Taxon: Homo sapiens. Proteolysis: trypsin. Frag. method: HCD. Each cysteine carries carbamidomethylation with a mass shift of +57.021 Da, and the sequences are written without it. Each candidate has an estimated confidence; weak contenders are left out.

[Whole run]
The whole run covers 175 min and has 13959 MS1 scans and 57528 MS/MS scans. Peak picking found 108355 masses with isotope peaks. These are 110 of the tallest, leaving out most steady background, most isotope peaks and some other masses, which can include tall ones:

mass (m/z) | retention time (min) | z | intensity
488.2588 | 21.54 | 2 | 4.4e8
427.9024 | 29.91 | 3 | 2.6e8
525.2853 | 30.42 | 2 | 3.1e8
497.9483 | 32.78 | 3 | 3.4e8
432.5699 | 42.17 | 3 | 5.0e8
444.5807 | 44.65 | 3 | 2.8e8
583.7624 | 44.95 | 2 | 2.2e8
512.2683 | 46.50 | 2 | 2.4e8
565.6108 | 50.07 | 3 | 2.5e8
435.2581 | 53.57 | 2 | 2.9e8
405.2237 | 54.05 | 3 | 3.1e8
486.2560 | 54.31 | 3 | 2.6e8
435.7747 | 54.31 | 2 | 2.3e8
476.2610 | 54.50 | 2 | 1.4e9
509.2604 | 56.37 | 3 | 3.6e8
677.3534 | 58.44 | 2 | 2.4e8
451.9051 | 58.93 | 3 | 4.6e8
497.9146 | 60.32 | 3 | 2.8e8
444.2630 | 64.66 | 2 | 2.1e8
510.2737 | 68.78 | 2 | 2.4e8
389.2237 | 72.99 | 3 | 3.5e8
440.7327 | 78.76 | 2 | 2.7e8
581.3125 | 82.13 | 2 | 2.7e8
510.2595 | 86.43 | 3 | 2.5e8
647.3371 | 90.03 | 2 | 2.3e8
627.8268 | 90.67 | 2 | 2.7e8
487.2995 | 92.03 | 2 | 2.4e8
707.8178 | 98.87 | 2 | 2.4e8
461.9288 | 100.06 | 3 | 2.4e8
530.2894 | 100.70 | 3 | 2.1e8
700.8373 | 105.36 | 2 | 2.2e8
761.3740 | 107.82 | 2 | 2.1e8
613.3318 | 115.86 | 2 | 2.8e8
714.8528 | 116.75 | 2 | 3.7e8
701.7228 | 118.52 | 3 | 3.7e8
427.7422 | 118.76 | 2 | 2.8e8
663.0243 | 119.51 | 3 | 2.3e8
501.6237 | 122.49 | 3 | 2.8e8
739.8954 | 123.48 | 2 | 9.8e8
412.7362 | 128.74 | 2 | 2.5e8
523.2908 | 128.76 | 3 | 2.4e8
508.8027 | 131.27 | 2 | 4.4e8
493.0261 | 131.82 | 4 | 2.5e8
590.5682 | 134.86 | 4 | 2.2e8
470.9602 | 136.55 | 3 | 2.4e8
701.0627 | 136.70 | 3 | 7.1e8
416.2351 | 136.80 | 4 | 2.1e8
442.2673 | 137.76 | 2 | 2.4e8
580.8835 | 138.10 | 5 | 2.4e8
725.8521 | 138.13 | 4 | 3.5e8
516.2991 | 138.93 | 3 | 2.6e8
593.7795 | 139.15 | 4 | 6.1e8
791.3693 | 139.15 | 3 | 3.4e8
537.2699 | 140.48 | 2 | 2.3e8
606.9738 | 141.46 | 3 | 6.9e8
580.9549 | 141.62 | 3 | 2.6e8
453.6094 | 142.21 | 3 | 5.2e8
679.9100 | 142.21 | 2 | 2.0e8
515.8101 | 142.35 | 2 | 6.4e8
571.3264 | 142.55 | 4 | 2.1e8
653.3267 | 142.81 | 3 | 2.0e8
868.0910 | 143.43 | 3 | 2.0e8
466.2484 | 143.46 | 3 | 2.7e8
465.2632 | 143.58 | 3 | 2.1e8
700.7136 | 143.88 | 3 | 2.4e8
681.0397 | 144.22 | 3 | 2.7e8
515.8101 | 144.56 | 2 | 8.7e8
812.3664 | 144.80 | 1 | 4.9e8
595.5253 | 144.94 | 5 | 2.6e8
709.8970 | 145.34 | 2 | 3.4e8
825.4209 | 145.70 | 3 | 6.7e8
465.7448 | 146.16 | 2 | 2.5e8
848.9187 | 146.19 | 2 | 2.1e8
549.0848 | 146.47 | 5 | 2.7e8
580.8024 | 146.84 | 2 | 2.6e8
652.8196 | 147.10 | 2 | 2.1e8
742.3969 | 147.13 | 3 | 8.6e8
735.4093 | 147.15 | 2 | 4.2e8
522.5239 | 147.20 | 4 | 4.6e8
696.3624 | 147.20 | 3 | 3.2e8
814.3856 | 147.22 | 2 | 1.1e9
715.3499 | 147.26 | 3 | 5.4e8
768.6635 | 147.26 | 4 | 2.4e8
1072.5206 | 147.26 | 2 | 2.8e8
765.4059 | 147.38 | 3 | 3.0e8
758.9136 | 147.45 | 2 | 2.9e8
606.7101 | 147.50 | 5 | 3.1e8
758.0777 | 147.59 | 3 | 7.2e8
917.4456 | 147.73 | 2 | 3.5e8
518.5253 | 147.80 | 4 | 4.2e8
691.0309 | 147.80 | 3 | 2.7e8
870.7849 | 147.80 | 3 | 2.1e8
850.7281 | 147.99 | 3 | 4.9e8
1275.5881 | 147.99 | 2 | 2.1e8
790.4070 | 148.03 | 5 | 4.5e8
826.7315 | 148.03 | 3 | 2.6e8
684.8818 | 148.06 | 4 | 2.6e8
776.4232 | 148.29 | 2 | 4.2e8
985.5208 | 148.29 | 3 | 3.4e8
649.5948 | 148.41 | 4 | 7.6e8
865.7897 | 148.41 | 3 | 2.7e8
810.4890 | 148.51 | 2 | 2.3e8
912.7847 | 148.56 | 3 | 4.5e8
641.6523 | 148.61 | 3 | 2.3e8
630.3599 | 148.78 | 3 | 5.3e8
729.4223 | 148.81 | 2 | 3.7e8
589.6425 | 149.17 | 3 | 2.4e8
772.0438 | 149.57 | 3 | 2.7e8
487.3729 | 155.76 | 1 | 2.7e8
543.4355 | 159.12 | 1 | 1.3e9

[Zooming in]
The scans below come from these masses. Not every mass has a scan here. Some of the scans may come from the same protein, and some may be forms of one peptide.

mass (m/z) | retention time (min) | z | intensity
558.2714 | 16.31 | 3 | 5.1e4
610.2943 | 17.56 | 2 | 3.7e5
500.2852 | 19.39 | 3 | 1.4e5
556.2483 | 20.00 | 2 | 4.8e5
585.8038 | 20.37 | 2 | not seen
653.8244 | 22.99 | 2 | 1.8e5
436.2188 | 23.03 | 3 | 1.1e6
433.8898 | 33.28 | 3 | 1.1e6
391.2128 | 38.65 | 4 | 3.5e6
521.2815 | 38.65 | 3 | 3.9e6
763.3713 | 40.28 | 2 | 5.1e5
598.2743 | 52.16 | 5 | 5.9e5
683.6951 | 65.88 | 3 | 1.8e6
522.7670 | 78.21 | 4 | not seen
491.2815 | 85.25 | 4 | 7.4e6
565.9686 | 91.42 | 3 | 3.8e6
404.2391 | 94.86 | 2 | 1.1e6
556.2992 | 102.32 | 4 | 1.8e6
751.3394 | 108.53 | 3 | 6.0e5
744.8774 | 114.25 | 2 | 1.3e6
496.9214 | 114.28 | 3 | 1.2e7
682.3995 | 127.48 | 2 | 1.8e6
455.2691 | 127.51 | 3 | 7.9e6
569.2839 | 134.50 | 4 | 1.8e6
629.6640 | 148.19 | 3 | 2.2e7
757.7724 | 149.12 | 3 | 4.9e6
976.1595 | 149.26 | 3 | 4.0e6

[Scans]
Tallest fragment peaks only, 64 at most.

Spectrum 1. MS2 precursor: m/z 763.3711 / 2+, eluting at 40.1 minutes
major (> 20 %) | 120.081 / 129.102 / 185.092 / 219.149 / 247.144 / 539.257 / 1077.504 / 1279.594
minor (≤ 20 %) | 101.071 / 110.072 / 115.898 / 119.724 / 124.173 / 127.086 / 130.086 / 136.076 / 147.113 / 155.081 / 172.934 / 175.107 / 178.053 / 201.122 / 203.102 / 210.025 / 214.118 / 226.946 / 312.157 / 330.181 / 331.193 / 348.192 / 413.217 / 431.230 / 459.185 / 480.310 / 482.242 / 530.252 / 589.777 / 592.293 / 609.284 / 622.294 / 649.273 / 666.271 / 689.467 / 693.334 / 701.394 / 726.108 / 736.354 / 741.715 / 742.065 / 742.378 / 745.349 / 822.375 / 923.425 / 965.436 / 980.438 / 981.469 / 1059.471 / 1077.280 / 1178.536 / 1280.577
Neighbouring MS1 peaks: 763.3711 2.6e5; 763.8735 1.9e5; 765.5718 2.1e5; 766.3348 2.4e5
Plausible peptides:
* FVTTPGTETSETQK - near certain, 99%
Fragment assignments:
m/z 101.071: immonium Q
m/z 120.081: immonium F
m/z 127.086: PG-CO internal
m/z 129.102: y1-H2O
m/z 130.086: y1-NH3
m/z 147.113: y1
m/z 155.081: PG internal
m/z 175.107: TT-CO internal
m/z 185.092: TT-H2O internal
m/z 201.122: VT internal
m/z 203.102: TT internal
m/z 219.149: a2
m/z 247.144: b2
m/z 330.181: b3-H2O
m/z 348.192: b3
m/z 431.230: b4-H2O
m/z 530.252: y10-H2O 2+
m/z 539.257: y10 2+
m/z 589.777: y11 2+
m/z 592.293: y5
m/z 693.334: y6
m/z 822.375: y7
m/z 923.425: y8
m/z 980.438: y9
m/z 1059.471: y10-H2O
m/z 1077.504: y10
m/z 1178.536: y11
m/z 1279.594: y12

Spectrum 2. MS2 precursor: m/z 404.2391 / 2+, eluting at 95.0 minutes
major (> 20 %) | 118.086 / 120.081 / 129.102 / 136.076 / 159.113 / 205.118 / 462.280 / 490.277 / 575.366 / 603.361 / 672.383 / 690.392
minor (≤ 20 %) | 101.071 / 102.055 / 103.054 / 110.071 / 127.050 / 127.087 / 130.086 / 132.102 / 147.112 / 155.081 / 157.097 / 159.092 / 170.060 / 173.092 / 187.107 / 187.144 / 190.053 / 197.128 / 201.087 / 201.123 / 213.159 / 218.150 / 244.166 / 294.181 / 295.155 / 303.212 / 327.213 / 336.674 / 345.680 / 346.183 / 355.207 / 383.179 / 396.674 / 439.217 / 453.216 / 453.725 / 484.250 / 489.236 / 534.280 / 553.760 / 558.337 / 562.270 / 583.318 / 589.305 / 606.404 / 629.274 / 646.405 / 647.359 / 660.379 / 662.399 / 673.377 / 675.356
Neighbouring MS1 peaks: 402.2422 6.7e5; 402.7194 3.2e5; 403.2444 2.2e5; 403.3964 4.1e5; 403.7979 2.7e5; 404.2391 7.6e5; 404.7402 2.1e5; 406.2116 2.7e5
Plausible peptides:
* RLGYISV - very likely, 85%
Fragment assignments:
m/z 118.086: y1
m/z 136.076: immonium Y
m/z 187.107: y2-H2O
m/z 205.118: y2
m/z 327.213: b3
m/z 462.280: a4
m/z 490.277: b4
m/z 575.366: a5
m/z 603.361: b5
m/z 662.399: a6
m/z 672.383: b6-H2O
m/z 690.392: b6

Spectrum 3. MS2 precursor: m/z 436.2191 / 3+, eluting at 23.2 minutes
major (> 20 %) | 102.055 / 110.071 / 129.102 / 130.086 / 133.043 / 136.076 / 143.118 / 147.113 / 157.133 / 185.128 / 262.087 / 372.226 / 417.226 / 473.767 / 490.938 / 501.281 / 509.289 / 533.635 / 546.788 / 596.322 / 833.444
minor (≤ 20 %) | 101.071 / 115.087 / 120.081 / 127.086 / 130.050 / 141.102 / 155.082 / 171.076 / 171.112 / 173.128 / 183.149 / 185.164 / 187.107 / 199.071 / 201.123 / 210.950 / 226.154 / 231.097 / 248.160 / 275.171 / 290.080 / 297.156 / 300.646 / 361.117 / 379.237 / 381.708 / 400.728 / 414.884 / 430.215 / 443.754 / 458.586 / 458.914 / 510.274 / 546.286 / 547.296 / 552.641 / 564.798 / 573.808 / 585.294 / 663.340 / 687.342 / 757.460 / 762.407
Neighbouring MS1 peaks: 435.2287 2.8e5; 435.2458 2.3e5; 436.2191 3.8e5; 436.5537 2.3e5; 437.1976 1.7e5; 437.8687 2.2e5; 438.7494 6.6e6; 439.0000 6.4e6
Plausible peptides:
* CEALAVGRSSEK - near certain, 99%
Fragment assignments:
m/z 102.055: immonium E
m/z 129.102: y1-H2O
m/z 130.086: y1-NH3
m/z 133.043: a1
m/z 147.113: y1
m/z 262.087: a2
m/z 290.080: b2
m/z 361.117: b3
m/z 381.708: y7 2+
m/z 417.226: y8 2+
m/z 430.215: parent-H2O 3+
m/z 473.767: y9 2+
m/z 509.289: y10 2+
m/z 564.798: y11-H2O 2+
m/z 573.808: y11 2+
m/z 663.340: y6
m/z 762.407: y7
m/z 833.444: y8

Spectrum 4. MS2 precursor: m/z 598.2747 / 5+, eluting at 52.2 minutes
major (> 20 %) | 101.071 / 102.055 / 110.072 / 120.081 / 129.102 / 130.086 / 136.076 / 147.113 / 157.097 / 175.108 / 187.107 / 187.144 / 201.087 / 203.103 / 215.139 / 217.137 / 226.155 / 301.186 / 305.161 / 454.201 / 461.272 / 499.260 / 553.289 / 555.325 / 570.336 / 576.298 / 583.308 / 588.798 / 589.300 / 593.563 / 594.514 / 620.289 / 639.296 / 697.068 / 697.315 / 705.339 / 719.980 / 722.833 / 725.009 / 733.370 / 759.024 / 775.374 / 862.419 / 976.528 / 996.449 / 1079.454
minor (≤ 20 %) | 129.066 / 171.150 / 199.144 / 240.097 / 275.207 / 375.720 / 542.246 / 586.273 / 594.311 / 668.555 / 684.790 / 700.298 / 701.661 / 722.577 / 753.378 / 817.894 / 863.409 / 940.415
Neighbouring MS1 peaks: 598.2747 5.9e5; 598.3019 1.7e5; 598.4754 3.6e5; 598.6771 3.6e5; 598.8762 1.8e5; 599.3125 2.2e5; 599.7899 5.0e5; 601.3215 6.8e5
Plausible peptides:
* TTDVSTPKPAVIHECAEEDDSEN(+0.98)GEKK - very likely, 90%
Fragment assignments:
m/z 102.055: immonium E
m/z 110.072: immonium H
m/z 129.102: y1-H2O
m/z 130.086: y1-NH3
m/z 147.113: y1
m/z 175.108: a2
m/z 203.103: b2
m/z 275.207: y2
m/z 454.201: y8 2+
m/z 461.272: y4
m/z 576.298: y5
m/z 705.339: y6
m/z 719.980: y19 3+
m/z 996.449: parent 3+

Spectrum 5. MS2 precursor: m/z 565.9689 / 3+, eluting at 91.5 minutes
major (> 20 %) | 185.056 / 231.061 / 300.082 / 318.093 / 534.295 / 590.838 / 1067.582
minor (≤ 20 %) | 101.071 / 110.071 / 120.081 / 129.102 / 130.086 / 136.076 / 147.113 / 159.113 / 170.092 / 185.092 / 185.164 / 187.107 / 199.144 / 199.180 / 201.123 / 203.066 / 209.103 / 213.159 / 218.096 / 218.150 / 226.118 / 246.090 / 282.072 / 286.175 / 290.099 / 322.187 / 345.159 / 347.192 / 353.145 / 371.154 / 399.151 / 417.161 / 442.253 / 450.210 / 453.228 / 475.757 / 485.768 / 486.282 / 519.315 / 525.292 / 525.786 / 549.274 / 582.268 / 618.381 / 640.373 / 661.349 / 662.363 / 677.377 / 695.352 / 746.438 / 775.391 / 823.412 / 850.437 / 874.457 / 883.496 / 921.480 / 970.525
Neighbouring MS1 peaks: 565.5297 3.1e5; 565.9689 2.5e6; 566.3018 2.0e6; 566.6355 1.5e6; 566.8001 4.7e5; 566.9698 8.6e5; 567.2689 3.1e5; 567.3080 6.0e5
Plausible peptides:
* DDSVVIPSHQVSTLAK - near certain, 99%
Fragment assignments:
m/z 101.071: immonium Q
m/z 110.071: immonium H
m/z 129.102: y1-H2O
m/z 130.086: y1-NH3
m/z 147.113: y1
m/z 159.113: SV-CO internal
m/z 185.092: PS internal
m/z 185.164: VI-CO internal
m/z 187.107: SV internal
m/z 199.144: VV internal
m/z 201.123: y2-NH3
m/z 203.066: a2
m/z 213.159: VI internal
m/z 218.150: y2
m/z 231.061: b2
m/z 286.175: SVV internal
m/z 290.099: a3
m/z 300.082: b3-H2O
m/z 318.093: b3
m/z 399.151: b4-H2O
m/z 417.161: b4
m/z 442.253: y8 2+
m/z 450.210: PSHQ internal
m/z 485.768: y9 2+
m/z 519.315: y5
m/z 525.292: y10-H2O 2+
m/z 525.786: y10-NH3 2+
m/z 534.295: y10 2+
m/z 549.274: PSHQV internal
m/z 590.838: y11 2+
m/z 618.381: y6
m/z 640.373: y12 2+
m/z 746.438: y7
m/z 775.391: b15 2+
m/z 883.496: y8
m/z 970.525: y9
m/z 1067.582: y10

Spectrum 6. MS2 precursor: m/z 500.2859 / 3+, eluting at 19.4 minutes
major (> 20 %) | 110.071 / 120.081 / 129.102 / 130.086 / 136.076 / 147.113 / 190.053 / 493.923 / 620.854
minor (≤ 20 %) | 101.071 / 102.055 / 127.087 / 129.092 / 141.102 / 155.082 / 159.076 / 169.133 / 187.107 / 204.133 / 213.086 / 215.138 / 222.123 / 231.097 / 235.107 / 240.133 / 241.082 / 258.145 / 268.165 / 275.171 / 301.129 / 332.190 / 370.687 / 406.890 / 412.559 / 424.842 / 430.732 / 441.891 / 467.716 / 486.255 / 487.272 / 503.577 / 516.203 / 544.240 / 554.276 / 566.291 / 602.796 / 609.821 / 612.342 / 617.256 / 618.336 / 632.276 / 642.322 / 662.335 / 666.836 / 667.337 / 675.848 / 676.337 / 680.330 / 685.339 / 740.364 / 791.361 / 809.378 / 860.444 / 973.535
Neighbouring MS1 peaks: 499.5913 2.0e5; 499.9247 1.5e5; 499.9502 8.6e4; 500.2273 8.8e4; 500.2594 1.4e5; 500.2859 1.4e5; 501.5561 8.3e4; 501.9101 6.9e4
Plausible peptides:
* EKGPILTQREAQK as its M+1 isotope - likely, 75%
Fragment assignments:
m/z 101.071: immonium Q
m/z 102.055: a1
m/z 129.102: y1-H2O
m/z 130.086: y1-NH3
m/z 147.113: y1
m/z 240.133: b2-H2O
m/z 258.145: b2
m/z 268.165: GPI internal
m/z 275.171: y2
m/z 430.732: y7 2+
m/z 487.272: y8 2+
m/z 612.342: b11 2+
m/z 620.854: y11 2+
m/z 860.444: y7
m/z 973.535: y8

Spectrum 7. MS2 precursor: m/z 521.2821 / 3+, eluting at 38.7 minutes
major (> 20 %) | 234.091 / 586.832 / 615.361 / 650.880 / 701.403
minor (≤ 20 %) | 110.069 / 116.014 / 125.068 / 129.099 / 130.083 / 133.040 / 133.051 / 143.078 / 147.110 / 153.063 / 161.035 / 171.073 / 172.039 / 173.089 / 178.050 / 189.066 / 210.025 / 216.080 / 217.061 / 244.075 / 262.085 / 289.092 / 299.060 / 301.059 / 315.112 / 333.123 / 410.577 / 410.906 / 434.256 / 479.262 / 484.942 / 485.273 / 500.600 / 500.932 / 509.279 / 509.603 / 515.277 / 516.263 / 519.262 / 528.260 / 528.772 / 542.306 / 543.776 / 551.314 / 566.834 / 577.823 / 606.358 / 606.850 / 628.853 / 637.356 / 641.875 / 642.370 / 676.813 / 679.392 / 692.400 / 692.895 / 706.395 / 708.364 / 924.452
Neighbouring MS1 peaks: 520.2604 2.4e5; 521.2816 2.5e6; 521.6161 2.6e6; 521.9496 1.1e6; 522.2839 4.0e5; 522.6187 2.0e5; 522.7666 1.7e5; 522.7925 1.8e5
Plausible peptides:
* CTAPTRVTCRLVK - very likely, 90%
Fragment assignments:
m/z 234.091: a2
m/z 244.075: b2-H2O
m/z 262.085: b2
m/z 315.112: b3-H2O
m/z 333.123: b3
m/z 410.577: y10 3+
m/z 434.256: y11 3+
m/z 515.277: parent-H2O 3+
m/z 566.834: y9 2+
m/z 606.358: y10-H2O 2+
m/z 606.850: y10-NH3 2+
m/z 615.361: y10 2+
m/z 641.875: y11-H2O 2+
m/z 642.370: y11-NH3 2+
m/z 650.880: y11 2+
m/z 692.400: y12-H2O 2+
m/z 692.895: y12-NH3 2+
m/z 701.403: y12 2+
m/z 708.364: b12 2+

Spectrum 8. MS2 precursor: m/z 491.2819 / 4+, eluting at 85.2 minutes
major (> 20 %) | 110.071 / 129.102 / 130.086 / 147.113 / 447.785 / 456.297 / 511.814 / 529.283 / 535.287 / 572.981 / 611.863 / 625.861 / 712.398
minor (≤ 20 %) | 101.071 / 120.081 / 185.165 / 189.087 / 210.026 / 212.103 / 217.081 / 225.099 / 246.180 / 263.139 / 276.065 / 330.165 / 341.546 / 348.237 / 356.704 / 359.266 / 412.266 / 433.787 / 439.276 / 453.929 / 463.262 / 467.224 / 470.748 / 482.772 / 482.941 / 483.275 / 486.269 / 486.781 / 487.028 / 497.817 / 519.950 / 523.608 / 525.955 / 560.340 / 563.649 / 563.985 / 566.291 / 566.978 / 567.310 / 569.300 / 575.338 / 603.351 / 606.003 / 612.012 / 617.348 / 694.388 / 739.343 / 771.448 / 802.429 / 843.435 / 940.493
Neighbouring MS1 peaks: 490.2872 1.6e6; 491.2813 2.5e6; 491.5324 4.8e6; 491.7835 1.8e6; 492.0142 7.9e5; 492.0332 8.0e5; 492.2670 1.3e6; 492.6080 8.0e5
Plausible peptides:
* RIRVGLQAQPMHSELVK - near certain, 99%
Fragment assignments:
m/z 101.071: immonium Q
m/z 110.071: immonium H
m/z 129.102: y1-H2O
m/z 130.086: y1-NH3
m/z 147.113: y1
m/z 189.087: SE-CO internal
m/z 217.081: SE internal
m/z 225.099: HS internal
m/z 246.180: y2
m/z 330.165: SEL internal
m/z 341.546: b9 3+
m/z 348.237: b6 2+
m/z 356.704: y6 2+
m/z 359.266: y3
m/z 412.266: b7 2+
m/z 439.276: b8-NH3 2+
m/z 447.785: b8 2+
m/z 463.262: b12 3+
m/z 467.224: HSEL internal
m/z 470.748: y8 2+
m/z 486.781: parent-H2O 4+
m/z 487.028: parent-NH3 4+
m/z 511.814: b9 2+
m/z 535.287: b14 3+
m/z 560.340: b10 2+
m/z 572.981: b15 3+
m/z 575.338: y5
m/z 606.003: b16 3+
m/z 617.348: b11-NH3 2+
m/z 625.861: b11 2+
m/z 694.388: b12 2+
m/z 712.398: y6
m/z 802.429: b14 2+
m/z 843.435: y7
m/z 940.493: y8

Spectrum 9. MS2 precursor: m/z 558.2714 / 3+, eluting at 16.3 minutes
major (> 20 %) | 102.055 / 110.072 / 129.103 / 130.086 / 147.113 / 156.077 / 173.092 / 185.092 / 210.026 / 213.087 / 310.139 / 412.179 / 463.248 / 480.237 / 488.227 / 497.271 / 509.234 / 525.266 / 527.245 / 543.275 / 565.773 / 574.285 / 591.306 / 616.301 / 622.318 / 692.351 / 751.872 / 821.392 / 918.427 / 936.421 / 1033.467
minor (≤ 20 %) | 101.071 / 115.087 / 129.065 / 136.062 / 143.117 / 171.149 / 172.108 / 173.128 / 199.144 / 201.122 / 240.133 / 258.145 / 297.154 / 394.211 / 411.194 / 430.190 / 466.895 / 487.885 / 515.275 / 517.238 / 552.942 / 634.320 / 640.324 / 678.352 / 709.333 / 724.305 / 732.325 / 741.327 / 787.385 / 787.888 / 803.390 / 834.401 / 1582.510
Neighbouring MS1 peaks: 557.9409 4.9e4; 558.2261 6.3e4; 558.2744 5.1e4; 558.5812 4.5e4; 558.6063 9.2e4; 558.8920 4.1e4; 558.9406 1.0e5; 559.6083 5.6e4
Plausible peptides:
* EGKDIPPDETQSTQK - near certain, 99%
Fragment assignments:
m/z 101.071: immonium Q
m/z 102.055: a1
m/z 129.103: y1-H2O
m/z 130.086: y1-NH3
m/z 147.113: y1
m/z 185.092: PD-CO internal
m/z 213.087: PD internal
m/z 258.145: y2-NH3
m/z 297.154: b3-H2O
m/z 310.139: PPD internal
m/z 411.194: y7 2+
m/z 412.179: b4-H2O
m/z 430.190: b4
m/z 463.248: y4
m/z 515.275: a5
m/z 517.238: y9 2+
m/z 525.266: b5-H2O
m/z 543.275: b5
m/z 565.773: y10 2+
m/z 574.285: y5-NH3
m/z 591.306: y5
m/z 622.318: y11 2+
m/z 640.324: b6
m/z 692.351: y6
m/z 803.390: y7-H2O
m/z 821.392: y7
m/z 834.401: b8-H2O
m/z 936.421: y8
m/z 1033.467: y9

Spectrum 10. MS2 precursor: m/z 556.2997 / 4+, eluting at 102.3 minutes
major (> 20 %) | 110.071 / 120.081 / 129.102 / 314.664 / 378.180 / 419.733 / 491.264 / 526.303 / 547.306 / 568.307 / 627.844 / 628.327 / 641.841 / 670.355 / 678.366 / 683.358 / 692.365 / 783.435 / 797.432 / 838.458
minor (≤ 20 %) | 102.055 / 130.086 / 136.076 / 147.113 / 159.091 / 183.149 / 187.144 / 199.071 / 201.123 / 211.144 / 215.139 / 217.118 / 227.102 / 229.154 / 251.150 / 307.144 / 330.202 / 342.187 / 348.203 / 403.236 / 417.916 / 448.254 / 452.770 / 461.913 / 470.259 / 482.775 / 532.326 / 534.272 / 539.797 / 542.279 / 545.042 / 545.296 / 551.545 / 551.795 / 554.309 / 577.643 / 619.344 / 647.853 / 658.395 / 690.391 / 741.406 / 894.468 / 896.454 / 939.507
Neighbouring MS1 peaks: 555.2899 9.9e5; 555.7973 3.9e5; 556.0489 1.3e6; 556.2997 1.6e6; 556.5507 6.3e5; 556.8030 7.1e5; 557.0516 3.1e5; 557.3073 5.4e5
Plausible peptides:
* RANPNARALNGFTPLHIACK as its M+1 isotope - near certain, 99%
Fragment assignments:
m/z 110.071: immonium H
m/z 120.081: immonium F
m/z 129.102: y1-H2O
m/z 130.086: y1-NH3
m/z 147.113: y1
m/z 183.149: PL-CO internal
m/z 211.144: PL internal
m/z 251.150: LH internal
m/z 307.144: y2
m/z 314.664: y5 2+
m/z 342.187: b3
m/z 348.203: PLH internal
m/z 378.180: y3
m/z 419.733: y7 2+
m/z 461.913: b13 3+
m/z 470.259: y8 2+
m/z 482.775: b9 2+
m/z 491.264: y4
m/z 532.326: PLHIA internal
m/z 539.797: b10 2+
m/z 551.545: parent-H2O 4+
m/z 551.795: parent-NH3 4+
m/z 568.307: b11 2+
m/z 577.643: b16 3+
m/z 628.327: y5
m/z 641.841: b12 2+
m/z 683.358: b13-H2O 2+
m/z 692.365: b13 2+
m/z 741.406: y6
m/z 797.432: b15 2+
m/z 838.458: y7
m/z 939.507: y8

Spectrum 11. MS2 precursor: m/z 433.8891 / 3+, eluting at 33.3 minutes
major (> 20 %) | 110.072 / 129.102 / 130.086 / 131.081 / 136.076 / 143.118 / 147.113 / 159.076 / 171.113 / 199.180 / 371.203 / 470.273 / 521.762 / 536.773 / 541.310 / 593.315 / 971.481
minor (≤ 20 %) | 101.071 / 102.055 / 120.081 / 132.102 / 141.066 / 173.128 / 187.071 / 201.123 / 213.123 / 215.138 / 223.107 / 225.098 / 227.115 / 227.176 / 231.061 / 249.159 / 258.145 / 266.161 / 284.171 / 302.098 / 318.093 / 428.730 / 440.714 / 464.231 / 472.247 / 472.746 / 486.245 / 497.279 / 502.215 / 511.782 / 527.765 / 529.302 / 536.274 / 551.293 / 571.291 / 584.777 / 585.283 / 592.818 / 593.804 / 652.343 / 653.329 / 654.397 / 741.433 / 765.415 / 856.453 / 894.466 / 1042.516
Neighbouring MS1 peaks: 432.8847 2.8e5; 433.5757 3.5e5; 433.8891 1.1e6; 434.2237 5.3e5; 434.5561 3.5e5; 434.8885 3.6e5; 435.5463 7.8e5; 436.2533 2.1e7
Plausible peptides:
* SAVADDSLAVSHK - near certain, 99%
Fragment assignments:
m/z 110.072: immonium H
m/z 129.102: y1-H2O
m/z 130.086: y1-NH3
m/z 131.081: a2
m/z 141.066: b2-H2O
m/z 143.118: AV-CO internal
m/z 147.113: y1
m/z 159.076: b2
m/z 171.113: AV internal
m/z 173.128: SL-CO internal
m/z 187.071: AD internal
m/z 201.123: SL internal
m/z 225.098: SH internal
m/z 231.061: DD internal
m/z 258.145: b3
m/z 266.161: y2-H2O
m/z 284.171: y2
m/z 302.098: ADD internal
m/z 318.093: DDS internal
m/z 371.203: y3
m/z 428.730: y8 2+
m/z 470.273: y4
m/z 486.245: y9 2+
m/z 521.762: y10 2+
m/z 541.310: y5
m/z 571.291: y11 2+
m/z 654.397: y6
m/z 741.433: y7
m/z 856.453: y8
m/z 971.481: y9
m/z 1042.516: y10

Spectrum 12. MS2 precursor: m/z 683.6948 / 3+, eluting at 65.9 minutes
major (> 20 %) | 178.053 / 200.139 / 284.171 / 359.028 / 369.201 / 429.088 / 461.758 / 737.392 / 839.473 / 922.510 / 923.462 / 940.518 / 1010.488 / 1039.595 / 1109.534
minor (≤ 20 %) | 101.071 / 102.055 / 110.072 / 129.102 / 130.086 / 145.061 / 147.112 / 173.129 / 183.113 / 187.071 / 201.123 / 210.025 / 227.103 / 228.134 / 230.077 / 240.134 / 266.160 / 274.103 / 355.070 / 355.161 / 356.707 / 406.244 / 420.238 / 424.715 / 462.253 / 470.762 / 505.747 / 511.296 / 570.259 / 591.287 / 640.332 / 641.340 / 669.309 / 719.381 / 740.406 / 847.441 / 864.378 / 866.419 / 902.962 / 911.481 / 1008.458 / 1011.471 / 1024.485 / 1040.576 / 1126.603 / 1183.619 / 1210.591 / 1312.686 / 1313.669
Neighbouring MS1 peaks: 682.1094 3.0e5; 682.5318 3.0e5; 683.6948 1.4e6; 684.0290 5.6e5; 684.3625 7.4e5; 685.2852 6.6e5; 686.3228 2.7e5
Plausible peptides:
* NLQERVVTVSGEPEQVHK - near certain, 99%
Fragment assignments:
m/z 101.071: immonium Q
m/z 102.055: immonium E
m/z 110.072: immonium H
m/z 129.102: y1-H2O
m/z 130.086: y1-NH3
m/z 145.061: SG internal
m/z 147.112: y1
m/z 173.129: VT-CO internal
m/z 183.113: VT-H2O internal
m/z 187.071: GE internal
m/z 200.139: a2
m/z 201.123: VT internal
m/z 227.103: EP internal
m/z 228.134: b2
m/z 266.160: y2-H2O
m/z 274.103: SGE internal
m/z 284.171: y2
m/z 355.161: PEQ internal
m/z 369.201: y6 2+
m/z 420.238: b7 2+
m/z 424.715: y7-H2O 2+
m/z 461.758: b8-H2O 2+
m/z 462.253: b8-NH3 2+
m/z 470.762: b8 2+
m/z 505.747: y9 2+
m/z 511.296: y4
m/z 591.287: PEQVH internal
m/z 640.332: y5
m/z 641.340: b5
m/z 719.381: y6-H2O
m/z 737.392: y6
m/z 740.406: b6
m/z 839.473: b7
m/z 847.441: y15 2+
m/z 902.962: y16-NH3 2+
m/z 911.481: y16 2+
m/z 922.510: b8-H2O
m/z 923.462: y8
m/z 940.518: b8
m/z 1010.488: y9
m/z 1039.595: b9
m/z 1126.603: b10
m/z 1210.591: y11
m/z 1312.686: b12

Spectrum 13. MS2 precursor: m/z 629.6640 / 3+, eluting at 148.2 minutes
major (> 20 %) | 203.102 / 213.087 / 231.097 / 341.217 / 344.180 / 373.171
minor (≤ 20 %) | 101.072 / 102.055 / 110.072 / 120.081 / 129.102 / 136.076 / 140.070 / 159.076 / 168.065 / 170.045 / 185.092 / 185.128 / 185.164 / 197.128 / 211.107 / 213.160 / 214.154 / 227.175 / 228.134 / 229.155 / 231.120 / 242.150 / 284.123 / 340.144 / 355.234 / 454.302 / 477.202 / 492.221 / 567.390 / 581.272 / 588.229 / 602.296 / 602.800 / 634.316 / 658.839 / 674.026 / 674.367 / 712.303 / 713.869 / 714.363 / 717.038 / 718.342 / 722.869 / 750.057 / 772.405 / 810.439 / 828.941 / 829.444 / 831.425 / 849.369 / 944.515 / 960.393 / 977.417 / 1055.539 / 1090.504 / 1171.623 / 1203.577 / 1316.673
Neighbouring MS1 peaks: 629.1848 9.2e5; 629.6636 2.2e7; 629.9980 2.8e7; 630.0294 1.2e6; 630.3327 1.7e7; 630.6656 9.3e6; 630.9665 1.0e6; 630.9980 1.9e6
Plausible peptides:
* TEIVQLLLQHMAHPDAA - near certain, 99%
Fragment assignments:
m/z 101.072: immonium Q
m/z 102.055: immonium E
m/z 110.072: immonium H
m/z 185.164: IV-CO internal
m/z 203.102: a2
m/z 213.087: b2-H2O
m/z 213.160: IV internal
m/z 214.154: QL-CO internal
m/z 227.175: LL internal
m/z 228.134: VQ internal
m/z 231.097: b2
m/z 242.150: QL internal
m/z 284.123: PDA internal
m/z 340.144: HMA internal
m/z 341.217: IVQ internal
m/z 344.180: b3
m/z 355.234: QLL internal
m/z 373.171: y4
m/z 454.302: IVQL internal
m/z 477.202: HMAH internal
m/z 492.221: y5-H2O
m/z 581.272: y6
m/z 602.296: y11 2+
m/z 602.800: y11 2+ isotope
m/z 658.839: y12 2+
m/z 712.303: y7
m/z 713.869: y13-H2O 2+
m/z 714.363: y13-NH3 2+
m/z 722.869: y13 2+
m/z 772.405: y14 2+
m/z 828.941: y15 2+
m/z 829.444: y15 2+ isotope
m/z 849.369: y8
m/z 960.393: y9-NH3
m/z 977.417: y9
m/z 1090.504: y10
m/z 1203.577: y11
m/z 1316.673: y12

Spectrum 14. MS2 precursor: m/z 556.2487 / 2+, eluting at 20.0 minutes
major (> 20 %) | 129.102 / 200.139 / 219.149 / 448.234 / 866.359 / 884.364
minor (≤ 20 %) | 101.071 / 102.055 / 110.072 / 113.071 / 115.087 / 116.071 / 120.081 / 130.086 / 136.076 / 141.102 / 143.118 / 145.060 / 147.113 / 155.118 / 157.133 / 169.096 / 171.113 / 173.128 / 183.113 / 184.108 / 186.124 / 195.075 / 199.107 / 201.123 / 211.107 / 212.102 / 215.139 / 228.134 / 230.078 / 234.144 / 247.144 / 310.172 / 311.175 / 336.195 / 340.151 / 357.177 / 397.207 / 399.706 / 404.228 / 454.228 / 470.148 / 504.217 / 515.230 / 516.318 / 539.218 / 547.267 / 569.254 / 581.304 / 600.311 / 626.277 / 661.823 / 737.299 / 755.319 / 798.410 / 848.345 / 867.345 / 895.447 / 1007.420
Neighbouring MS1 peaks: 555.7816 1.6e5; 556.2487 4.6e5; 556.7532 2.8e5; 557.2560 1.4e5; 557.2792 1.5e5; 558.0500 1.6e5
Plausible peptides:
* NIEEGDGYSK - near certain, 99%
Fragment assignments:
m/z 102.055: immonium E
m/z 129.102: y1-H2O
m/z 130.086: y1-NH3
m/z 136.076: immonium Y
m/z 147.113: y1
m/z 200.139: a2
m/z 211.107: b2-NH3
m/z 228.134: b2
m/z 230.078: GDG internal
m/z 234.144: y2
m/z 340.151: b3-NH3
m/z 357.177: b3
m/z 397.207: y3
m/z 454.228: y4
m/z 569.254: y5
m/z 626.277: y6
m/z 755.319: y7
m/z 884.364: y8

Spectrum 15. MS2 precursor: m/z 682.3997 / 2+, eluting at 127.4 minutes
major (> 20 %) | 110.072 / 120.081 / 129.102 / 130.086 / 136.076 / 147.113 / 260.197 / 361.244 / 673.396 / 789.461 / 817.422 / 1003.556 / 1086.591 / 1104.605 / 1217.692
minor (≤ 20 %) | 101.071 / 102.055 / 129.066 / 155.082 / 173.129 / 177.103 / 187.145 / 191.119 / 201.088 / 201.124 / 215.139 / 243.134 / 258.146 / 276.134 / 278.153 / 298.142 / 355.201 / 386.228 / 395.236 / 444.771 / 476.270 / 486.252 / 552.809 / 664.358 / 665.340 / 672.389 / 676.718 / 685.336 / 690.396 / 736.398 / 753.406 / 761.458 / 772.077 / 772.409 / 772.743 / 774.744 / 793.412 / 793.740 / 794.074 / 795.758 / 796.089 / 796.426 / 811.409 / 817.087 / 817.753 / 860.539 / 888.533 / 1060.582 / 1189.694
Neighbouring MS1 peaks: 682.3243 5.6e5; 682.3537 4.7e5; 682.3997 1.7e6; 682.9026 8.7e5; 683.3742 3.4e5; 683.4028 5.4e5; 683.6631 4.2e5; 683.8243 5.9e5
Plausible peptides:
* RLGYISVVDTLK - near certain, 99%
Fragment assignments:
m/z 129.102: y1-H2O
m/z 130.086: y1-NH3
m/z 136.076: immonium Y
m/z 147.113: y1
m/z 173.129: IS-CO internal
m/z 187.145: TL-CO internal
m/z 201.124: IS internal
m/z 215.139: TL internal
m/z 260.197: y2
m/z 361.244: y3
m/z 386.228: b7-H2O 2+
m/z 395.236: b7 2+
m/z 444.771: b8 2+
m/z 476.270: y4
m/z 552.809: b10 2+
m/z 672.389: b6-H2O
m/z 673.396: parent-H2O 2+
m/z 690.396: b6
m/z 789.461: b7
m/z 860.539: a8
m/z 888.533: b8
m/z 1003.556: b9
m/z 1086.591: b10-H2O
m/z 1104.605: b10
m/z 1189.694: y11-H2O
m/z 1217.692: b11

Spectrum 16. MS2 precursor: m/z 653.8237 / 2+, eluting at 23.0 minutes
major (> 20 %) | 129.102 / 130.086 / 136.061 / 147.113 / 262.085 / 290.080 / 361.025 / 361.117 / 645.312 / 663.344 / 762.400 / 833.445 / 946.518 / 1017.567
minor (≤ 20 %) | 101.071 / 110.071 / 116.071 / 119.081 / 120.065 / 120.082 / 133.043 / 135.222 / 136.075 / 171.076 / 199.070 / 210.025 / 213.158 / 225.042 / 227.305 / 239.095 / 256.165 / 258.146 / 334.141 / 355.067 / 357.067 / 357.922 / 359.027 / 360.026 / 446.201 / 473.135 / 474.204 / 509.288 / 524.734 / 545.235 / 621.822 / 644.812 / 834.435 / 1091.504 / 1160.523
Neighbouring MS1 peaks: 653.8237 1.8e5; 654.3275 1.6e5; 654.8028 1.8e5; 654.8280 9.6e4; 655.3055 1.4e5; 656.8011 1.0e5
Same neutral mass as scan 3, at another charge and at about the same time. Shared peaks include that scan's b2, b3, y1, y6, y7, y8 and y10 2+.
Plausible peptides:
* CEALAVGRSSEK - near certain, 99%
Fragment assignments:
m/z 129.102: y1-H2O
m/z 130.086: y1-NH3
m/z 133.043: a1
m/z 147.113: y1
m/z 256.165: ALA internal
m/z 258.146: y2-H2O
m/z 262.085: a2
m/z 290.080: b2
m/z 361.117: b3
m/z 474.204: b4
m/z 509.288: y10 2+
m/z 545.235: b5
m/z 644.812: parent-H2O 2+
m/z 645.312: parent-NH3 2+
m/z 663.344: y6
m/z 762.400: y7
m/z 833.445: y8
m/z 946.518: y9
m/z 1017.567: y10
m/z 1160.523: b11

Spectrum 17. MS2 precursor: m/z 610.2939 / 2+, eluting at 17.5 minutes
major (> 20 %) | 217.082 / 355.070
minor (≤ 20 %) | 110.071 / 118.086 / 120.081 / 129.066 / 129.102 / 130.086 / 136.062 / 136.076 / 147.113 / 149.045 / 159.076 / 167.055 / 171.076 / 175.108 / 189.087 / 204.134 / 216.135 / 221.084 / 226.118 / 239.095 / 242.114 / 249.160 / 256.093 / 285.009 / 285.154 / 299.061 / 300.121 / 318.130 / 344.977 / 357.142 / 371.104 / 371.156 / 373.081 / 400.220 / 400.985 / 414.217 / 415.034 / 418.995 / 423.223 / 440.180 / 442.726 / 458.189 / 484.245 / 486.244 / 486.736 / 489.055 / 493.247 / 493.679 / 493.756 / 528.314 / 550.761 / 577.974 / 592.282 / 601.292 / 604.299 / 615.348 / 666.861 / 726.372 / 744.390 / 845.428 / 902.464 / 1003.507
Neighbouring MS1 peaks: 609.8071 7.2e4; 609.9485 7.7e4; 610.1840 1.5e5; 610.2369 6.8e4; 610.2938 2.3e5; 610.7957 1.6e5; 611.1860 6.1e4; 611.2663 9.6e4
Plausible peptides:
* TDTGTESKPQGV - near certain, 99%
Fragment assignments:
m/z 118.086: y1
m/z 175.108: y2
m/z 189.087: a2
m/z 217.082: b2
m/z 285.154: y3-H2O
m/z 300.121: b3-H2O
m/z 318.130: b3
m/z 357.142: b4-H2O
m/z 400.220: y4
m/z 414.217: y8-H2O 2+
m/z 423.223: y8 2+
m/z 442.726: y9-H2O 2+
m/z 458.189: b5-H2O
m/z 493.247: y10-H2O 2+
m/z 528.314: y5
m/z 550.761: y11-H2O 2+
m/z 601.292: parent-H2O 2+
m/z 615.348: y6
m/z 726.372: y7-H2O
m/z 744.390: y7
m/z 845.428: y8
m/z 902.464: y9
m/z 1003.507: y10

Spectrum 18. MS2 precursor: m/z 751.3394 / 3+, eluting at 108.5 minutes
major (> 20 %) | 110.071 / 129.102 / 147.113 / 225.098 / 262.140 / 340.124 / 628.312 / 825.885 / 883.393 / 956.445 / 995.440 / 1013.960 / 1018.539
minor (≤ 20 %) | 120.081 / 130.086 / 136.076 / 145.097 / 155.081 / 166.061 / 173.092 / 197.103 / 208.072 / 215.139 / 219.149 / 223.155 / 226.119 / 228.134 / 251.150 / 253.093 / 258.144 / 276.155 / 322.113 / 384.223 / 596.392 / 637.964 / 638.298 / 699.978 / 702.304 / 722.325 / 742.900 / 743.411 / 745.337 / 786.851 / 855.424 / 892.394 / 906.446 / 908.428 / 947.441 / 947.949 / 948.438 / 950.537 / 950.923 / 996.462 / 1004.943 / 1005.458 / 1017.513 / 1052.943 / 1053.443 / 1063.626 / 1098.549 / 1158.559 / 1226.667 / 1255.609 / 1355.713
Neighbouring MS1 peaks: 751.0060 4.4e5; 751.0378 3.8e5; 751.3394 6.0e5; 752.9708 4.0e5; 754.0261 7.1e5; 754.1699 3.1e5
Plausible peptides:
* SHDPIEARLRCFCMTDDK as its M+1 isotope - very likely, 90%
Fragment assignments:
m/z 110.071: immonium H
m/z 120.081: immonium F
m/z 129.102: y1-H2O
m/z 130.086: y1-NH3
m/z 147.113: y1
m/z 197.103: a2
m/z 225.098: b2
m/z 253.093: HD internal
m/z 262.140: y2
m/z 322.113: b3-H2O
m/z 340.124: b3
m/z 637.964: y15 3+
m/z 638.298: y15 3+ isotope
m/z 745.337: parent-NH3 3+
m/z 786.851: y12 2+
m/z 906.446: b8
m/z 947.441: y15-H2O 2+
m/z 947.949: y15-H2O 2+ isotope
m/z 956.445: y15 2+
m/z 995.440: b16 2+
m/z 1013.960: y16 2+
m/z 1052.943: b17 2+
m/z 1053.443: b17 2+ isotope

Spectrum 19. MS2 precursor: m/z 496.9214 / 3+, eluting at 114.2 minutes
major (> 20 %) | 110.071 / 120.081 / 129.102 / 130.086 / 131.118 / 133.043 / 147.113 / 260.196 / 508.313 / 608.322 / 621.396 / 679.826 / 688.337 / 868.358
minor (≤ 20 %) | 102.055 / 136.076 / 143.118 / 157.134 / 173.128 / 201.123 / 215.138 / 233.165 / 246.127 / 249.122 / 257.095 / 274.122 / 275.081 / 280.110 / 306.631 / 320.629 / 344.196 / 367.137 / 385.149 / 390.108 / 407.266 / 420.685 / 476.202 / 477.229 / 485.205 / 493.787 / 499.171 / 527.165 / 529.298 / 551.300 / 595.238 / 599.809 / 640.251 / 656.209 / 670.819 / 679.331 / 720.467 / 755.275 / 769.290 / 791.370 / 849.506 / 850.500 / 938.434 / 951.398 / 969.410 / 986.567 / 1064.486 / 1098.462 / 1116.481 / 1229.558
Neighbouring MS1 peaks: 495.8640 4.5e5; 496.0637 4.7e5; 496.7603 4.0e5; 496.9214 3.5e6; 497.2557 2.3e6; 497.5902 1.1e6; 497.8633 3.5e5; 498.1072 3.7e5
Plausible peptides:
* LCNDHEVLTFIK - near certain, 99%
Fragment assignments:
m/z 102.055: immonium E
m/z 110.071: immonium H
m/z 120.081: immonium F
m/z 129.102: y1-H2O
m/z 130.086: y1-NH3
m/z 133.043: immonium C(cam)
m/z 147.113: y1
m/z 215.138: LT internal
m/z 246.127: a2
m/z 249.122: TF internal
m/z 260.196: y2
m/z 274.122: b2
m/z 275.081: CN internal
m/z 320.629: b5 2+
m/z 367.137: NDH internal
m/z 385.149: b6 2+
m/z 390.108: CND internal
m/z 407.266: y3
m/z 493.787: y8 2+
m/z 508.313: y4
m/z 527.165: CNDH internal
m/z 551.300: y9 2+
m/z 599.809: y10-NH3 2+
m/z 608.322: y10 2+
m/z 621.396: y5
m/z 640.251: b5
m/z 679.331: y11-H2O 2+
m/z 679.826: y11-NH3 2+
m/z 688.337: y11 2+
m/z 720.467: y6
m/z 769.290: b6
m/z 849.506: y7
m/z 868.358: b7
m/z 986.567: y8
m/z 1064.486: b9-H2O
m/z 1229.558: b10

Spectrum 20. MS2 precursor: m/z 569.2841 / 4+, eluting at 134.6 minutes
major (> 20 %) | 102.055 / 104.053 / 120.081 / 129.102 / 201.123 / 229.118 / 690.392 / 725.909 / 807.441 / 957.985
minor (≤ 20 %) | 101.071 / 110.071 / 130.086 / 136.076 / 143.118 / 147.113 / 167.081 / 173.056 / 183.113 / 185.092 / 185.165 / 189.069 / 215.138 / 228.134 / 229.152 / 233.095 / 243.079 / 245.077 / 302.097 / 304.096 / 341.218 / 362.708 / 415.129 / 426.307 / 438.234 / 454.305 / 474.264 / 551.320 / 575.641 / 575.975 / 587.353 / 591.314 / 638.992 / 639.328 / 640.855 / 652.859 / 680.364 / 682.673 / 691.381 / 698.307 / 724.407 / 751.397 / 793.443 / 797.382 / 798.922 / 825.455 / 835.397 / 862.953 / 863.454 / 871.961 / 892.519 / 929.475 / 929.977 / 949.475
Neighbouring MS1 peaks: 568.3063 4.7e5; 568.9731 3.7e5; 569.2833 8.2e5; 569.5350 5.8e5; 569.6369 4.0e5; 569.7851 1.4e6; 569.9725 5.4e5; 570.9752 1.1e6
Plausible peptides:
* VEMGDEYAVERAVTHLNNVK - near certain, 99%
Fragment assignments:
m/z 102.055: immonium E
m/z 104.053: immonium M
m/z 110.071: immonium H
m/z 129.102: y1-H2O
m/z 130.086: y1-NH3
m/z 136.076: immonium Y
m/z 147.113: y1
m/z 173.056: GD internal
m/z 189.069: MG internal
m/z 201.123: a2
m/z 228.134: LN internal
m/z 229.118: b2
m/z 229.152: y2-NH3
m/z 245.077: DE internal
m/z 302.097: GDE internal
m/z 304.096: MGD internal
m/z 362.708: y6 2+
m/z 474.264: y4
m/z 587.353: y5
m/z 638.992: y17 3+
m/z 639.328: y17 3+ isotope
m/z 640.855: y11 2+
m/z 682.673: y18 3+
m/z 690.392: y12 2+
m/z 724.407: y6
m/z 725.909: y13 2+
m/z 798.922: y14-NH3 2+
m/z 807.441: y14 2+
m/z 825.455: y7
m/z 862.953: y15-H2O 2+
m/z 863.454: y15-NH3 2+
m/z 871.961: y15 2+
m/z 929.475: y16 2+
m/z 929.977: y16 2+ isotope
m/z 949.475: y17-NH3 2+
m/z 957.985: y17 2+

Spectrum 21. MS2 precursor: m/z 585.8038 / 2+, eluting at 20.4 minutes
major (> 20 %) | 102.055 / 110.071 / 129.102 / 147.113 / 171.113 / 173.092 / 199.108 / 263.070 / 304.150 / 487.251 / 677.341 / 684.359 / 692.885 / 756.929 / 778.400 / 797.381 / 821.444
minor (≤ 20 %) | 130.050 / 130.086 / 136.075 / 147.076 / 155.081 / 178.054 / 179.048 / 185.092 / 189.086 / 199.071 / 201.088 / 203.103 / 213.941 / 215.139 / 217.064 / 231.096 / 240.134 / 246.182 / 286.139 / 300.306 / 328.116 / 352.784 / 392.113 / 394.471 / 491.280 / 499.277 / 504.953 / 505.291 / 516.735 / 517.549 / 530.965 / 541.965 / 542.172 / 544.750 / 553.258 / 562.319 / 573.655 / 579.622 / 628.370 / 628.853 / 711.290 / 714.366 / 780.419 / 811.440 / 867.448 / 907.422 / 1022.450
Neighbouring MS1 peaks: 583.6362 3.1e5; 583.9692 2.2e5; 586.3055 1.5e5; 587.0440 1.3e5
Plausible peptides:
* TEKQPPVSPTS - toss-up, 60%
Fragment assignments:
m/z 102.055: immonium E
m/z 189.086: y2-H2O
m/z 203.103: a2
m/z 231.096: b2
m/z 286.139: y3-H2O
m/z 304.150: y3
m/z 487.251: b4
m/z 684.359: y7
m/z 780.419: b7
m/z 867.448: b8

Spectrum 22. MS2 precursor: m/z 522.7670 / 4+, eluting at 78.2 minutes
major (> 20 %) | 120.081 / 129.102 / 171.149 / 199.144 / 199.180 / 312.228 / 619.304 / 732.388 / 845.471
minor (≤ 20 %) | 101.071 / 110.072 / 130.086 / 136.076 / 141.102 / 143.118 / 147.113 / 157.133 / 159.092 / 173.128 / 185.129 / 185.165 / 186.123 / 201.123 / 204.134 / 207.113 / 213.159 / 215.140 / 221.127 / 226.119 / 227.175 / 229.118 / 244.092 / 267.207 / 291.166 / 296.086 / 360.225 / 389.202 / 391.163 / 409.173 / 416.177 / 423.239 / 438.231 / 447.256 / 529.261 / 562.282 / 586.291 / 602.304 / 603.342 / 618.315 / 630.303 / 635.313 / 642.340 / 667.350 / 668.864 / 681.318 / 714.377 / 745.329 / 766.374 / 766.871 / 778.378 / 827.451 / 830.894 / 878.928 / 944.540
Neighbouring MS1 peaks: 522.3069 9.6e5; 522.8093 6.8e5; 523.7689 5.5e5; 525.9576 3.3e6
Plausible peptides:
* ALFPQTHKEQVQQDFSGK - very likely, 90%
Fragment assignments:
m/z 101.071: immonium Q
m/z 110.072: immonium H
m/z 120.081: immonium F
m/z 129.102: y1-H2O
m/z 130.086: y1-NH3
m/z 147.113: y1
m/z 157.133: a2
m/z 185.129: b2
m/z 186.123: y2-H2O
m/z 204.134: y2
m/z 291.166: y3
m/z 389.202: b7-H2O 2+
m/z 438.231: y4
m/z 586.291: y15 3+
m/z 635.313: y16 3+
m/z 681.318: y6
m/z 766.374: y13 2+
m/z 766.871: y13 2+ isotope
m/z 778.378: b7-NH3
m/z 878.928: y15 2+

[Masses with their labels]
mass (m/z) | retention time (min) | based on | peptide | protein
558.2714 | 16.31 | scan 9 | EGKDIPPDETQSTQK | ANK2
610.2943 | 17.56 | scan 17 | TDTGTESKPQGV | ANK2
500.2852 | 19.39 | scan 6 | EKGPILTQREAQK as its M+1 isotope (uncertain) | ANK2, if the peptide is right
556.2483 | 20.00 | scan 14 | NIEEGDGYSK | ANK2
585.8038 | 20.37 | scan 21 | TEKQPPVSPTS (uncertain) | ANK2, if the peptide is right
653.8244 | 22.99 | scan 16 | CEALAVGRSSEK | ANK2
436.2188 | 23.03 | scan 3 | CEALAVGRSSEK | ANK2
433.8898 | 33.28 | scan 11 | SAVADDSLAVSHK | ANK2
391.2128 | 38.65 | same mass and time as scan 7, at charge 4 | CTAPTRVTCRLVK | ANK2
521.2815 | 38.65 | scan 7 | CTAPTRVTCRLVK | ANK2
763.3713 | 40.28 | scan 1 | FVTTPGTETSETQK | ANK2
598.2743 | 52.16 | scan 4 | TTDVSTPKPAVIHECAEEDDSEN(+0.98)GEKK | ANK2
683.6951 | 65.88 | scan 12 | NLQERVVTVSGEPEQVHK | NOVA2
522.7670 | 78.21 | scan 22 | ALFPQTHKEQVQQDFSGK | ANK2
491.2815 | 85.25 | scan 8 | RIRVGLQAQPMHSELVK | ANK2
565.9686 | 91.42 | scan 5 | DDSVVIPSHQVSTLAK | ANK2
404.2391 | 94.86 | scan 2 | RLGYISV | ANK2 (or a close relative)
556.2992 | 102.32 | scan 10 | RANPNARALNGFTPLHIACK as its M+1 isotope | ANK2
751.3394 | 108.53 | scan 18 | SHDPIEARLRCFCMTDDK as its M+1 isotope | ANK2
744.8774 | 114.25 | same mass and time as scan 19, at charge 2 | LCNDHEVLTFIK | HNRNPLL
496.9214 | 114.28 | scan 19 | LCNDHEVLTFIK | HNRNPLL
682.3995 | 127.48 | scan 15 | RLGYISVVDTLK | ANK2 (or a close relative)
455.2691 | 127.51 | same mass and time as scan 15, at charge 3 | RLGYISVVDTLK | ANK2 (or a close relative)
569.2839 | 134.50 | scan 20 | VEMGDEYAVERAVTHLNNVK | HNRNPLL
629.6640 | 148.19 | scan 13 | TEIVQLLLQHMAHPDAA | ANK2
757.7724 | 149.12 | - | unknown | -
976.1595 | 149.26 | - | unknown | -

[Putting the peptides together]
- Scans 1, 2, 3, 4, 5, 7, 8, 9, 10, 11, 13, 14, 15, 16, 17, 18 and 22: 16 peptides of Ankyrin-2 (ANK2, Q01484). These scans cover residues 388-407, 510-526, 803-814, 923-938, 998-1010, 1191-1207, 1336-1353, 1666-1692, 2391-2402, 2422-2434, 2554-2580, 3739-3756, 3773-3786 and 3929-3938 of its 3957 residues. 2 of the peptides could also come from a close relative. Scans 6 and 21 may belong here too.
- Scans 19 and 20: 2 peptides of Heterogeneous nuclear ribonucleoprotein L-like (HNRNPLL, Q8WVV9). These scans cover residues 377-396 and 473-484 of its 542 residues.